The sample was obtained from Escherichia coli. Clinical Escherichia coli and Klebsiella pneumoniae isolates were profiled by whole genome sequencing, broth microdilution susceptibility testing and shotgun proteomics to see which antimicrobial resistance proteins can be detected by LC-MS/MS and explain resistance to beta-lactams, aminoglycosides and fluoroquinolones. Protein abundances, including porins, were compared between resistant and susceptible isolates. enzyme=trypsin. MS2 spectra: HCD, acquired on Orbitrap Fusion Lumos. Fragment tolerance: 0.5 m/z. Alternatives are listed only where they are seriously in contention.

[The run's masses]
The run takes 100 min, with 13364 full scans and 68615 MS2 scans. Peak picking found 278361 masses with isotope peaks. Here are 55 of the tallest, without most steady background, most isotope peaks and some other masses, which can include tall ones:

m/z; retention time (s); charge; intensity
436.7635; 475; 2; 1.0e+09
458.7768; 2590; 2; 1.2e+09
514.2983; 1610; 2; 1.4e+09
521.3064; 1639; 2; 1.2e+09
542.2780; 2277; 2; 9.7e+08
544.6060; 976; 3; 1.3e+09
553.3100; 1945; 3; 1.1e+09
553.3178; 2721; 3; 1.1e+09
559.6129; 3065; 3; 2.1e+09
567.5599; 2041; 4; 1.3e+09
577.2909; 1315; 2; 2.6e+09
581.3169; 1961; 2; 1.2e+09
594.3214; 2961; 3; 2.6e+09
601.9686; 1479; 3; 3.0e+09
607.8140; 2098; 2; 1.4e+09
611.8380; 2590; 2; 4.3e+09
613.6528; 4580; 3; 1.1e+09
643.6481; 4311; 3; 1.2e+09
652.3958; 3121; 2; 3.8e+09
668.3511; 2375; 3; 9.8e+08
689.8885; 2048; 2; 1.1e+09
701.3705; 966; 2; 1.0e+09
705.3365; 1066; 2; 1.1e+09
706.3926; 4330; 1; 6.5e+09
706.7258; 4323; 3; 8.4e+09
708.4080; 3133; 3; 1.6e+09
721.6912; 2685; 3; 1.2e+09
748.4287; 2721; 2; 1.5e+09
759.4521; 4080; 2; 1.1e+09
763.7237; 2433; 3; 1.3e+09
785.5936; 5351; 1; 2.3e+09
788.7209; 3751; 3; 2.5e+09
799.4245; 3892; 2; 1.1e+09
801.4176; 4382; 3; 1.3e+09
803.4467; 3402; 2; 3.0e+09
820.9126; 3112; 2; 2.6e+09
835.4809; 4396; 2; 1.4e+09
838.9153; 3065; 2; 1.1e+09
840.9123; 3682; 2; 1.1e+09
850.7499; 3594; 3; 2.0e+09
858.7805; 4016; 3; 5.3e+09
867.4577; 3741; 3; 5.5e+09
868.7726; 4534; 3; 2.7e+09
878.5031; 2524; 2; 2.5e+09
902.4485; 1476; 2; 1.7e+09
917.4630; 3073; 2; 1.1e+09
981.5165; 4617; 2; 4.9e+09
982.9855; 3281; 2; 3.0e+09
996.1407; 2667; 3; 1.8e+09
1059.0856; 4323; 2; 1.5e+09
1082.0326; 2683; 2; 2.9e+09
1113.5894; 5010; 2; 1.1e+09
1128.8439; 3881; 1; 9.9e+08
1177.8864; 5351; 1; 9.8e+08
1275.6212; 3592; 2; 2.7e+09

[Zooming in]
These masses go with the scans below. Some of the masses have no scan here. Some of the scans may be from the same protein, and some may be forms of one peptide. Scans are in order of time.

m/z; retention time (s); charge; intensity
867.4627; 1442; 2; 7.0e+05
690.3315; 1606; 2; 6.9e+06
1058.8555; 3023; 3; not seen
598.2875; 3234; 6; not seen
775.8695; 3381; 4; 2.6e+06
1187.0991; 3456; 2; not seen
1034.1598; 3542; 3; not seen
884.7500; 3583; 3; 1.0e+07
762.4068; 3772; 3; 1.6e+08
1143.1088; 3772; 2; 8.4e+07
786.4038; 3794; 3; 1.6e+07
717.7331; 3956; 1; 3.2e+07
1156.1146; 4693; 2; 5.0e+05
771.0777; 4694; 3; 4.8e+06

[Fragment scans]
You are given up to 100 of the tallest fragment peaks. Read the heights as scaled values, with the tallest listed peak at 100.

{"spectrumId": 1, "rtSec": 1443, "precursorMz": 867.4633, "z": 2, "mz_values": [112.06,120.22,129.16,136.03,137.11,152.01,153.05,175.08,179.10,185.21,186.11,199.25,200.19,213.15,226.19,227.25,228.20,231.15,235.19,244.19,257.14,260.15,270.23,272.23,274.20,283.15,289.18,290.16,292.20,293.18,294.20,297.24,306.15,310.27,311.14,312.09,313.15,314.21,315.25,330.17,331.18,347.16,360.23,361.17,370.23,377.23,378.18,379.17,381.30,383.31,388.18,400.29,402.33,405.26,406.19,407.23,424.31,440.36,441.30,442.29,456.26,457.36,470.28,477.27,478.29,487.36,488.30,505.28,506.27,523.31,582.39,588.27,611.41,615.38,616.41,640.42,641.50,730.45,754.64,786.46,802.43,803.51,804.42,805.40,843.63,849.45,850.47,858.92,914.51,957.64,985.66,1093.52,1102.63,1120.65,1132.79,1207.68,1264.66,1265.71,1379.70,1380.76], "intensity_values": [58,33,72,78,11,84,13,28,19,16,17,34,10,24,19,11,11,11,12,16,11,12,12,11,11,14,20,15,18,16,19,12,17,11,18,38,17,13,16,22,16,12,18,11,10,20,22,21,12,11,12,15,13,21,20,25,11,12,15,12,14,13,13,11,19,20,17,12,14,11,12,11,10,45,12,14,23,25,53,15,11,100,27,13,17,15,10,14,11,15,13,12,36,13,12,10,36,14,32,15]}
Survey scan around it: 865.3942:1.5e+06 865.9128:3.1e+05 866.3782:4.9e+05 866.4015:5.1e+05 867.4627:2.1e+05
Fragment assignments: 136.03 imm. Y, 175.08 y1, 199.25 a2, 227.25 b2, 274.20 y2, 470.28 b4 or y5-NH3, 487.36 y5, 615.38 y6, 616.41 y6 isotope, 730.45 y7, 754.64 y14 2+, 843.63 y8, 957.64 y9, 1102.63 b10-NH3 or y10-H2O, 1120.65 y10, 1207.68 y11, 1264.66 y12, 1265.71 y12 isotope, 1379.70 y13, 1380.76 y13 isotope
Best match: IIKDGSYNIDQGVGVR 99%
From: Metalloprotease TldD (tldD, P0AGG8)

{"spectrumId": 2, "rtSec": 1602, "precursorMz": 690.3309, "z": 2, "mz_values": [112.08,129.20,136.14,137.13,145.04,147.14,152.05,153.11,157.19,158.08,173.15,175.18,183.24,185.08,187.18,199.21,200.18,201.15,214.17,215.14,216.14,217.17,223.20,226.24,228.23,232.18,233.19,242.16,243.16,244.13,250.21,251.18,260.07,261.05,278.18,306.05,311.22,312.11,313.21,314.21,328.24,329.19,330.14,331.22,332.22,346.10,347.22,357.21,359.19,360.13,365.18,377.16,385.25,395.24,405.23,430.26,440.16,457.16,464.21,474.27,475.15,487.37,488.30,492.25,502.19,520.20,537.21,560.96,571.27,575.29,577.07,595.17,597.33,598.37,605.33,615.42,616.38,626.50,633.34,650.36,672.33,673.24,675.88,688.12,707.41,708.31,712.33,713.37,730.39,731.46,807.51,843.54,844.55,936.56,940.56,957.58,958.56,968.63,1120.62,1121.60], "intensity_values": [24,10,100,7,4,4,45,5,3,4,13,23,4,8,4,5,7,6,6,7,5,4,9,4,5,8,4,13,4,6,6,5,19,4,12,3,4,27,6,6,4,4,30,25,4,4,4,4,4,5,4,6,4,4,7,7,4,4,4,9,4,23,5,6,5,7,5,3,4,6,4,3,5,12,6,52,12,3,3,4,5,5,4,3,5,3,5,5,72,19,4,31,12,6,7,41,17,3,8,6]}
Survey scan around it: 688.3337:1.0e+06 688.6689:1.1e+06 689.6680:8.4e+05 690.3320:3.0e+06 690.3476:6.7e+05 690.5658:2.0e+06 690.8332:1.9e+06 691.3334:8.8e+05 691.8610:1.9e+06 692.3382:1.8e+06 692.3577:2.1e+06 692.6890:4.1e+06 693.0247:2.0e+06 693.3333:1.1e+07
Relative to scan 1, this peptide measures about 354.26 Da lighter. Recurring here: that scan's y1, y5, y6, y7, y8, y9 and y10.
Fragment assignments: 136.14 imm. Y, 145.04 a2, 157.19 y1-H2O, 173.15 b2, 175.18 y1, 232.18 a3, 242.16 b3-H2O, 260.07 b3, 331.22 y3, 395.24 a4, 405.23 b4-H2O, 430.26 y4, 487.37 y5, 488.30 y5 isotope, 520.20 b5-NH3, 537.21 b5, 598.37 y6-NH3, 615.42 y6, 616.38 y6 isotope, 633.34 b6-NH3, 650.36 b6, 713.37 y7-NH3, 730.39 y7, 731.46 y7 isotope, 843.54 y8, 844.55 y8 isotope, 940.56 y9-NH3, 957.58 y9, 958.56 y9 isotope, 1120.62 y10, 1121.60 y10 isotope
Best match: DGSYNIDQGVGVR 99%
From: Metalloprotease TldD (tldD, P0AGG8)

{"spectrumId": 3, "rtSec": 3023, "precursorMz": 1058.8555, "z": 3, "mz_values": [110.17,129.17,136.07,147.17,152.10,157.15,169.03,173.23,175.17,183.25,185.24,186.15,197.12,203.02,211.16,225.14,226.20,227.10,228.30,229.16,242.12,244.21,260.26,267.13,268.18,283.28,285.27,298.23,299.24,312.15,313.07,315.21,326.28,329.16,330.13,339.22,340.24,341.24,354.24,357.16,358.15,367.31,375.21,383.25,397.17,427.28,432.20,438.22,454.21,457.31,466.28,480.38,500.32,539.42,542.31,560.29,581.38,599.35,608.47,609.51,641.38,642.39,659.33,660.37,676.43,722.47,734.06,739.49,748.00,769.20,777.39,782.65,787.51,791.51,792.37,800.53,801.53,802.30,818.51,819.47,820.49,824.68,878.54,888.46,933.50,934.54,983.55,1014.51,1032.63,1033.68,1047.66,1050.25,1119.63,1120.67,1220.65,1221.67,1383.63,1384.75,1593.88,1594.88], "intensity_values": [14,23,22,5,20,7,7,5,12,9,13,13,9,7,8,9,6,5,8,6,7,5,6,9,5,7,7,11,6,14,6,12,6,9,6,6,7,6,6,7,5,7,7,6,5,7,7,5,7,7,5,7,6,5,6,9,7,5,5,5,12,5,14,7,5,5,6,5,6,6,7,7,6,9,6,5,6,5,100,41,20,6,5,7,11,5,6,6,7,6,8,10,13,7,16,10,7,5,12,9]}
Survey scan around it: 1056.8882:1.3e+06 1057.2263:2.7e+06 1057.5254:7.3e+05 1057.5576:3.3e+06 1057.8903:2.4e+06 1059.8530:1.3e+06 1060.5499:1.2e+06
Fragment assignments: 110.17 imm. H, 136.07 imm. Y, 157.15 y1-H2O, 175.17 y1, 197.12 y3 2+, 203.02 b2, 242.12 b3-H2O, 244.21 y2-H2O, 260.26 b3, 357.16 b4-H2O, 432.20 b5, 480.38 y4, 542.31 b6-H2O, 560.29 b6, 608.47 y5, 641.38 b7-H2O, 659.33 b7, 660.37 b7 isotope, 787.51 b8, 791.51 b16 2+, 800.53 y7-H2O, 818.51 y7, 819.47 y7 isotope, 888.46 b9, 933.50 y8, 934.54 y8 isotope, 983.55 b10-H2O, 1032.63 y9, 1050.25 y19-H2O 2+, 1119.63 y10, 1120.67 y10 isotope, 1220.65 y11, 1221.67 y11 isotope, 1383.63 y12, 1384.75 y12 isotope, 1593.88 y14, 1594.88 y14 isotope
Best match: DSGDGKVQTLGAVEHSPLYTSVDPLQSMSR 99%
From: Metalloprotease TldD (tldD, P0AGG8)

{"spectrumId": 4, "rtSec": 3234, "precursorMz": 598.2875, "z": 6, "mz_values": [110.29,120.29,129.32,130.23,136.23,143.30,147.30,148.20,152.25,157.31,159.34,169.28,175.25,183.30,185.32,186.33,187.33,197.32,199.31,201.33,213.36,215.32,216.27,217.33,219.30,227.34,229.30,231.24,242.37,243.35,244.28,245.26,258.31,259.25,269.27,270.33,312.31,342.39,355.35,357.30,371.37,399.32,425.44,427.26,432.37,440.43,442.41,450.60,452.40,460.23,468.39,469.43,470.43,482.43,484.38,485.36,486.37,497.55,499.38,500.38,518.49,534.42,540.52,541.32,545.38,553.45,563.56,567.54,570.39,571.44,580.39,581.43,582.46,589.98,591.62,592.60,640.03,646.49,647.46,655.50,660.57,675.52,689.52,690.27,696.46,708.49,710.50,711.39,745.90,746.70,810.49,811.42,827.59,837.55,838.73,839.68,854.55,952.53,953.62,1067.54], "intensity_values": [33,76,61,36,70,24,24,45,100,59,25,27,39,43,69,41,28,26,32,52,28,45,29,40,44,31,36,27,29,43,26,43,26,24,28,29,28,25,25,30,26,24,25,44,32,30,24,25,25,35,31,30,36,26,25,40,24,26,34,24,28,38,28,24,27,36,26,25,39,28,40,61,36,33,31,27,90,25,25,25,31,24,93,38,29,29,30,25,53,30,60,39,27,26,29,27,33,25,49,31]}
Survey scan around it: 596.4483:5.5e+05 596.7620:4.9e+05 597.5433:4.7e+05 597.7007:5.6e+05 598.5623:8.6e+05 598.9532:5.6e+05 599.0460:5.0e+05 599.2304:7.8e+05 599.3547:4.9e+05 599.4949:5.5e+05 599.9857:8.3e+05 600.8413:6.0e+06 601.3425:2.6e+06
Fragment assignments: 110.29 imm. H, 136.23 imm. Y, 175.25 y1, 432.37 y3, 545.38 y4, 640.03 b12 2+, 689.52 b13 2+, 708.49 y5, 745.90 b14 2+, 810.49 b15 2+, 837.55 y6, 952.53 y7, 1067.54 y8
Best match: DKHMTADAAAHEVIEGQASALEELDDEYLKER 99%
From: Phosphoenolpyruvate-protein phosphotransferase (ptsI, P08839)

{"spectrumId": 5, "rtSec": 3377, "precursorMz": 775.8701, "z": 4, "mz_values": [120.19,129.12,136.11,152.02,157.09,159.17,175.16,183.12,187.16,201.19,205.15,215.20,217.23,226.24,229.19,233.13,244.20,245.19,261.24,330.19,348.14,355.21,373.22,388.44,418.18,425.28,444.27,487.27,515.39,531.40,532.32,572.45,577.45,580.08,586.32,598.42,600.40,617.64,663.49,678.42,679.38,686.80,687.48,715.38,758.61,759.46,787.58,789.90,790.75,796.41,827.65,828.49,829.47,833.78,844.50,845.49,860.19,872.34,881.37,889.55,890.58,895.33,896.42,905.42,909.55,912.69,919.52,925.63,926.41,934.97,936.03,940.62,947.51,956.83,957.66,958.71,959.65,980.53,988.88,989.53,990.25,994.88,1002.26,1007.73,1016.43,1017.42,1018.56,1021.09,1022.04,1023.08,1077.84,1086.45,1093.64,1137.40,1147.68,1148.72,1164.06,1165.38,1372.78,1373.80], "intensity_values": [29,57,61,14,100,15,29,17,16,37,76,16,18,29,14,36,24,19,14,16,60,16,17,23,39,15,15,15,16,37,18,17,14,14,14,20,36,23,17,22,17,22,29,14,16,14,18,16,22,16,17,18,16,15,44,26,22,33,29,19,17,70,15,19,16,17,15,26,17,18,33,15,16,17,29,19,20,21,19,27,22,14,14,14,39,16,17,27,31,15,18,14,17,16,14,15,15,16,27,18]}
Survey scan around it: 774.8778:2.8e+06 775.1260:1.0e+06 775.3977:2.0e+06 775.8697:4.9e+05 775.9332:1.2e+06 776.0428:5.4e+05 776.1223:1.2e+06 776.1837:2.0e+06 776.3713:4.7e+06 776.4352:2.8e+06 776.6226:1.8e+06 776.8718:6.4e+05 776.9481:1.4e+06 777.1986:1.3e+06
Fragment assignments: 120.19 imm. F, 136.11 imm. Y, 157.09 y1-H2O, 159.17 imm. W, 175.16 y1, 205.15 a2, 233.13 b2, 330.19 b3-H2O, 348.14 b3, 388.44 y6 2+, 418.18 y3, 531.40 y4, 532.32 y4 isotope, 678.42 y5, 889.55 y7, 895.33 b23 3+, 947.51 b9, 1018.56 y8, 1021.09 y16 2+, 1077.84 y17 2+, 1147.68 y9, 1372.78 y11, 1373.80 y11 isotope
Best match: TMDIGGDKELPYM[Oxidation]NFPKEENPFLGWR 99%
From: Phosphoenolpyruvate-protein phosphotransferase (ptsI, P08839)

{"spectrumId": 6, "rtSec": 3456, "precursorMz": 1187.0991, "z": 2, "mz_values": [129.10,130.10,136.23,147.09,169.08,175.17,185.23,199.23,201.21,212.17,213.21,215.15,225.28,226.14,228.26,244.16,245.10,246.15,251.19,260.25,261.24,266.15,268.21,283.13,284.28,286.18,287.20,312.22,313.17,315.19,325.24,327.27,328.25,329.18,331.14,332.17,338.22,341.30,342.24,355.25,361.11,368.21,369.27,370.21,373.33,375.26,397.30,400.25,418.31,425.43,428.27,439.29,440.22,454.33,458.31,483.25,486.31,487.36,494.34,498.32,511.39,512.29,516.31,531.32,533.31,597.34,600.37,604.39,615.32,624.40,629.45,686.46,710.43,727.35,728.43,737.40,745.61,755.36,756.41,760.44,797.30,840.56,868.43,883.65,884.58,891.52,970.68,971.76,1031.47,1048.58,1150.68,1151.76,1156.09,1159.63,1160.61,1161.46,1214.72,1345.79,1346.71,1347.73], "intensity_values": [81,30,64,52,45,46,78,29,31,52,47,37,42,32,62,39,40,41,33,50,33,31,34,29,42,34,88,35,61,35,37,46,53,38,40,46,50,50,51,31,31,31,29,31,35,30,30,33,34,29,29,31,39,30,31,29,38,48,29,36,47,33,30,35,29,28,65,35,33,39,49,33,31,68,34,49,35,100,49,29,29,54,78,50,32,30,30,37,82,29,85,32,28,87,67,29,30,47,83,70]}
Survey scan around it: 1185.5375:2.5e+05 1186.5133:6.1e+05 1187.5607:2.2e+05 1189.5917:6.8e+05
Fragment assignments: 129.10 y1-H2O, 136.23 imm. Y, 147.09 y1, 260.25 y2, 287.20 b3, 373.33 y3, 418.31 b4, 487.36 y4, 531.32 b5, 600.37 y5, 755.36 b7, 756.41 b7 isotope, 868.43 b8, 883.65 y8, 884.58 y8 isotope, 970.68 y9, 1031.47 b9, 1048.58 b19-H2O 2+, 1159.63 b10, 1160.61 b10 isotope, 1214.72 y11
Best match: GNDMISHLYQPM[Oxidation]SPSVLNLIK 99%
From: Phosphoenolpyruvate-protein phosphotransferase (ptsI, P08839)

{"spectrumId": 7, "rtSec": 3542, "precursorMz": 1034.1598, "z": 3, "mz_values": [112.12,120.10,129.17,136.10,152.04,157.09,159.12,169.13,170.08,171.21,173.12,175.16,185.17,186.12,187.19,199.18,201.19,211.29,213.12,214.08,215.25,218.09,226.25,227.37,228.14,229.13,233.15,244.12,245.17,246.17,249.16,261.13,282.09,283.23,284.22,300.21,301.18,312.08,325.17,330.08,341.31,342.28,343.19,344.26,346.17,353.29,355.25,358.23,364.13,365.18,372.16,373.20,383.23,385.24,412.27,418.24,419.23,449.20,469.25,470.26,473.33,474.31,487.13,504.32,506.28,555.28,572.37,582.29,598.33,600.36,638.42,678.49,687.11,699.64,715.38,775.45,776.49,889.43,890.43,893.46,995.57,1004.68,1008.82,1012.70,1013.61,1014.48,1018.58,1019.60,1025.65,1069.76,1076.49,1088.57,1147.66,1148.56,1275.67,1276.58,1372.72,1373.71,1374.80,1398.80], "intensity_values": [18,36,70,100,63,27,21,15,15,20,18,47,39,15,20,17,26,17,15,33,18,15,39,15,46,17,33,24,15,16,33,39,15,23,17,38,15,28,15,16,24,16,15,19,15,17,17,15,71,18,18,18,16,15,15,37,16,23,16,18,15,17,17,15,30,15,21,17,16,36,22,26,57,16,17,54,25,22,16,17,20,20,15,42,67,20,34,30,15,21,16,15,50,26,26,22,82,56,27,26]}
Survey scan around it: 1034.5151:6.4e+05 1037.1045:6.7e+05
The same neutral mass as scan 5, in a different charge state, but 3 min later. A modification may sit on another residue here, which would move the fragments between the two sites. The peaks in common include scan 5's y1, y3, y5, y7, y8, y9 and y11.
Fragment assignments: 120.10 imm. F, 136.10 imm. Y, 157.09 y1-H2O, 159.12 imm. W, 175.16 y1, 249.16 b2, 346.17 b3-H2O, 364.13 b3, 365.18 b3 isotope, 418.24 y3, 449.20 a4, 506.28 a5, 638.42 y10 2+, 678.49 y5, 687.11 y11 2+, 775.45 y6, 776.49 y6 isotope, 889.43 y7, 890.43 y7 isotope, 1018.58 y8, 1069.76 y17 2+, 1076.49 b10, 1147.66 y9, 1148.56 y9 isotope, 1275.67 y10, 1276.58 y10 isotope, 1372.72 y11, 1373.71 y11 isotope
Best match: TM[Oxidation]DIGGDKELPYMNFPKEENPFLGWR 99%
From: Phosphoenolpyruvate-protein phosphotransferase (ptsI, P08839)

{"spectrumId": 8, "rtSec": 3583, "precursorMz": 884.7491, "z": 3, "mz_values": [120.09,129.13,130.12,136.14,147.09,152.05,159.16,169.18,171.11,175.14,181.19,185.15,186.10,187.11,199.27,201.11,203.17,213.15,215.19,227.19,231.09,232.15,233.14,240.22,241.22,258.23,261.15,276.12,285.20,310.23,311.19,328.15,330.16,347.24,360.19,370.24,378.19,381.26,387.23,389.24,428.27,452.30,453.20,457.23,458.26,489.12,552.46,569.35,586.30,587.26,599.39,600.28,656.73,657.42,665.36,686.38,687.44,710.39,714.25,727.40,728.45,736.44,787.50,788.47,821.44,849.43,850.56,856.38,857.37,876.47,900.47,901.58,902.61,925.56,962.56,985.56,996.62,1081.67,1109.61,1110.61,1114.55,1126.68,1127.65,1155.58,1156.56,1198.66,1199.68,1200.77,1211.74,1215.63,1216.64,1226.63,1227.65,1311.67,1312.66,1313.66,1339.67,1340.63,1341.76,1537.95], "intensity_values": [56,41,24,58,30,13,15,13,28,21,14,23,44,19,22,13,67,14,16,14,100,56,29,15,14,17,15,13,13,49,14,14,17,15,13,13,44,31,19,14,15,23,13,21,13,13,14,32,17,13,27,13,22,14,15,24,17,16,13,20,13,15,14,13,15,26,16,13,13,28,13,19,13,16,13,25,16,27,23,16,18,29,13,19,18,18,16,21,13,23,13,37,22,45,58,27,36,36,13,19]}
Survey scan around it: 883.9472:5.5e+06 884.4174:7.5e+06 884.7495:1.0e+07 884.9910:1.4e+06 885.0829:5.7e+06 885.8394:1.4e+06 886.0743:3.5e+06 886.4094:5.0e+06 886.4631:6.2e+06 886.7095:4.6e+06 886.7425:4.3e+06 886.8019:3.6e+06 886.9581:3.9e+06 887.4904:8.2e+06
Fragment assignments: 120.09 imm. F, 129.13 y1-H2O, 136.14 imm. Y, 147.09 y1, 203.17 a2, 213.15 b2-H2O, 231.09 b2, 310.23 y2, 360.19 b3-H2O, 378.19 b3, 381.26 y3, 452.30 y4, 599.39 y5, 600.28 y5 isotope, 727.40 y6, 856.38 y7, 985.56 y8, 1114.55 y9, 1155.58 b9, 1156.56 b9 isotope, 1215.63 y10, 1216.64 y10 isotope, 1226.63 b10, 1227.65 b10 isotope, 1312.66 y11, 1313.66 y11 isotope, 1339.67 b11, 1340.63 b11 isotope
Best match: TEFLFMDRDALPTEEEQFAAYK isolated at M+1 90%
From: Phosphoenolpyruvate-protein phosphotransferase (ptsI, P08839)

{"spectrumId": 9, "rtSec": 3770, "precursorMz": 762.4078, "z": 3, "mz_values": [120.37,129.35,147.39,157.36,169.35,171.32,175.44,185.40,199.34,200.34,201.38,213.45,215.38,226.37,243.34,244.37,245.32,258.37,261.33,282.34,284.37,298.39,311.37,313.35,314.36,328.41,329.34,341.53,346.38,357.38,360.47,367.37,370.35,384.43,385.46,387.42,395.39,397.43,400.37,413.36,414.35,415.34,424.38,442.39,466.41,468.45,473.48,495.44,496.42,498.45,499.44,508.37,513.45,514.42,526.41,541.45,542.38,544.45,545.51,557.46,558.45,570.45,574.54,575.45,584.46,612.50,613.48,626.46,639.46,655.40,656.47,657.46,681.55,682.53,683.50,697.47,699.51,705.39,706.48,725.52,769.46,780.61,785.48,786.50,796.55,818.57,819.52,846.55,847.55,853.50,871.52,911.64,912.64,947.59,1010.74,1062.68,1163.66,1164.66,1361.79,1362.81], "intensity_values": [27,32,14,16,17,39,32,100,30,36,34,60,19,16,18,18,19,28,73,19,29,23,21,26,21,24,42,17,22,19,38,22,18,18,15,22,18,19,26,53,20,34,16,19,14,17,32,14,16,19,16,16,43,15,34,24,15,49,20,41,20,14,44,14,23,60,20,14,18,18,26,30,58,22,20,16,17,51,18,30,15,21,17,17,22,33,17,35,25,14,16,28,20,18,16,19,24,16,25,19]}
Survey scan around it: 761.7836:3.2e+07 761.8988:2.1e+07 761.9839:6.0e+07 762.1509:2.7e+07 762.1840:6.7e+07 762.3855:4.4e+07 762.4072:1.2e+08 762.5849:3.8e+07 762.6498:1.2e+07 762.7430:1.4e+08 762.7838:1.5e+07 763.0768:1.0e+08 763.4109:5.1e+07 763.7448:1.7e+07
Fragment assignments: 129.35 y1-H2O, 147.39 y1, 185.40 a2, 213.45 b2, 243.34 y2-H2O, 261.33 y2, 284.37 b3, 360.47 y3, 395.39 b4-H2O, 413.36 b4, 414.35 b4 isotope, 473.48 y4, 541.45 b5, 557.46 y5-NH3, 558.45 y5-NH3 isotope, 574.54 y5, 575.45 y5 isotope, 584.46 a6, 612.50 b6 or b12 2+, 681.55 y12 2+, 705.39 y6, 706.48 y6 isotope, 725.52 b7, 796.55 b8, 818.57 y7, 819.52 y7 isotope, 947.59 y8, 1062.68 y9, 1163.66 y10, 1164.66 y10 isotope, 1361.79 y12, 1362.81 y12 isotope
Best match: VLAEQALAQPTTDELMTLVNK 99%
From: Phosphoenolpyruvate-protein phosphotransferase (ptsI, P08839)

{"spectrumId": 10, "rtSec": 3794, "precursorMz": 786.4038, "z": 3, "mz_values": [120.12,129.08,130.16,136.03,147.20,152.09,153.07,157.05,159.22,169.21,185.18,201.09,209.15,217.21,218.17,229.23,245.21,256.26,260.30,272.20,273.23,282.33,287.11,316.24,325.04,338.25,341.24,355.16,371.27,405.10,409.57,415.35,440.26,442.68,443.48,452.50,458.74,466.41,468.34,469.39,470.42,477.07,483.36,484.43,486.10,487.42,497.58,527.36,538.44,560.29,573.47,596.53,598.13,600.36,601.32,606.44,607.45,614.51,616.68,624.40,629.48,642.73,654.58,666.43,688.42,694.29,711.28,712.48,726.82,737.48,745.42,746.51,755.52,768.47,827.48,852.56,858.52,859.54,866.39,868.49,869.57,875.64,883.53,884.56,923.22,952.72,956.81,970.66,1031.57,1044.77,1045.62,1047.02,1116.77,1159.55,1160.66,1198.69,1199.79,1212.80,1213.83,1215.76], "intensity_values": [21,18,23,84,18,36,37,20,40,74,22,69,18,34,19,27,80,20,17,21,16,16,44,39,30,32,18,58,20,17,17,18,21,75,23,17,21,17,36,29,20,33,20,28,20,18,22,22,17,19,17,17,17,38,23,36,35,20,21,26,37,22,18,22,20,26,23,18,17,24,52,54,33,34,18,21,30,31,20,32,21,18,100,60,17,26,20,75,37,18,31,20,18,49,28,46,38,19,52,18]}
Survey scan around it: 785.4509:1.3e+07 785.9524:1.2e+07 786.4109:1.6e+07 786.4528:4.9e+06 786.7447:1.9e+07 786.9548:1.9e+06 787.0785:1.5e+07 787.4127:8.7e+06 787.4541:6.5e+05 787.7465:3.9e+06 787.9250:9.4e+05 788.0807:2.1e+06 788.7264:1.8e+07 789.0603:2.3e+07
Compared with scan 6, the neutral mass is about 15.99 Da lighter. The peaks in common include scan 6's b3, b8, b9, b10, y1, y2, y4 and y8. Moved by the same mass: that scan's y11 to 1198.69.
Fragment assignments: 129.08 y1-H2O, 136.03 imm. Y, 147.20 y1, 260.30 y2, 287.11 b3, 487.42 y4, 694.29 b12 2+, 745.42 y13 2+, 868.49 b8, 869.57 b8 isotope, 883.53 y8, 884.56 y8 isotope, 970.66 y9 or y17 2+, 1031.57 b9, 1159.55 b10, 1160.66 b10 isotope, 1198.69 y11, 1199.79 y11 isotope
Best match: GNDMISHLYQPMSPSVLNLIK 99%
From: Phosphoenolpyruvate-protein phosphotransferase (ptsI, P08839)

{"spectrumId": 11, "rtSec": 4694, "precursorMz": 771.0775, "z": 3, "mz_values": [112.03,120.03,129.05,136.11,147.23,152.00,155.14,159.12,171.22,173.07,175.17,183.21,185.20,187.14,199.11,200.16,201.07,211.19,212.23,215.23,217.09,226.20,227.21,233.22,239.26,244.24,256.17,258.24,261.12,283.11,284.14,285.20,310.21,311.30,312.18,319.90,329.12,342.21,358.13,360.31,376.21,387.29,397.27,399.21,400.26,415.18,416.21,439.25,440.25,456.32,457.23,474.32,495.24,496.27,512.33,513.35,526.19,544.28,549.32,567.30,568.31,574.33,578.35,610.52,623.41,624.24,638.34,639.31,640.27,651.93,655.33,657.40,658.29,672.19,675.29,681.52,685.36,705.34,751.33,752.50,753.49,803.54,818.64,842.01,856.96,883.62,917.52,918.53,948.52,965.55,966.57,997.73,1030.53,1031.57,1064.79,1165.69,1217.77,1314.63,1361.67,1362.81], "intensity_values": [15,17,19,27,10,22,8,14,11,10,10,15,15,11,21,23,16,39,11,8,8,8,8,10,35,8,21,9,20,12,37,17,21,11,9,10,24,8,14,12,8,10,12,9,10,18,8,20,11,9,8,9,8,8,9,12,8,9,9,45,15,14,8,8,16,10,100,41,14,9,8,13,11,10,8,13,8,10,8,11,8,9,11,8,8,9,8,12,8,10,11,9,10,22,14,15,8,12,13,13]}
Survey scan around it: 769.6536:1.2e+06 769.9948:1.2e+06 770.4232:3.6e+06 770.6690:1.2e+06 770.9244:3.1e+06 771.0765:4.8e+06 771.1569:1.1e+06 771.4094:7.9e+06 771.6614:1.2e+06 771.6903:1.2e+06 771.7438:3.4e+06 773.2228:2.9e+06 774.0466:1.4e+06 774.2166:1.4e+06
Compared with scan 9, this peptide measures about 26.01 Da heavier. The peaks in common include scan 9's y1, y2, y3, y5, y6, y12 and y12 2+. Moved by the same mass: scan 9's b2 to 239.26, b3 to 310.21, b4 to 439.25, b5 to 567.30.
Fragment assignments: 129.05 y1-H2O, 147.23 y1, 211.19 a2, 239.26 b2, 261.12 y2, 284.14 b5 2+, 310.21 b3, 342.21 y3-H2O, 360.31 y3, 439.25 b4, 456.32 y4-NH3, 474.32 y8 2+, 549.32 b5-H2O, 567.30 b5, 568.31 b5 isotope, 574.33 y5, 638.34 b6, 639.31 b6 isotope, 681.52 y12 2+, 705.34 y6, 1361.67 y12, 1362.81 y12 isotope
Best match: [Delta:H(2)C(2)]-VLAEQALAQPTTDELMTLVNK 90%
From: Phosphoenolpyruvate-protein phosphotransferase (ptsI, P08839)

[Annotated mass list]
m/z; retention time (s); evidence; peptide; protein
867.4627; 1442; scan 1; IIKDGSYNIDQGVGVR; tldD
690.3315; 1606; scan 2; DGSYNIDQGVGVR; tldD
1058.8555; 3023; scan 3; DSGDGKVQTLGAVEHSPLYTSVDPLQSMSR; tldD
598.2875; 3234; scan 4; DKHMTADAAAHEVIEGQASALEELDDEYLKER; ptsI
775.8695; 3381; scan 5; TMDIGGDKELPYM[Oxidation]NFPKEENPFLGWR; ptsI
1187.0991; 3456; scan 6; GNDMISHLYQPM[Oxidation]SPSVLNLIK; ptsI
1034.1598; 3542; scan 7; TM[Oxidation]DIGGDKELPYMNFPKEENPFLGWR; ptsI
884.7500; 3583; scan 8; TEFLFMDRDALPTEEEQFAAYK isolated at M+1; ptsI
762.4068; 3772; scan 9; VLAEQALAQPTTDELMTLVNK; ptsI
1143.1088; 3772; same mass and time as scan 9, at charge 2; VLAEQALAQPTTDELMTLVNK; ptsI
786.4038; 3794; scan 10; GNDMISHLYQPMSPSVLNLIK; ptsI
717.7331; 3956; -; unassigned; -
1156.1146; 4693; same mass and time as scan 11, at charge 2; [Delta:H(2)C(2)]-VLAEQALAQPTTDELMTLVNK; ptsI
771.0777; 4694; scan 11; [Delta:H(2)C(2)]-VLAEQALAQPTTDELMTLVNK; ptsI

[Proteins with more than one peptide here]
- Scans 1, 2 and 3: 3 peptides of Metalloprotease TldD (tldD, P0AGG8). These scans cover residues 54-69 and 102-131 of its 481 residues.
- Scans 4, 5, 6, 7, 8, 9, 10 and 11: 5 peptides of Phosphoenolpyruvate-protein phosphotransferase (ptsI, P08839). These scans cover residues 95-126, 297-318, 333-358, 466-486 and 547-567 of its 575 residues.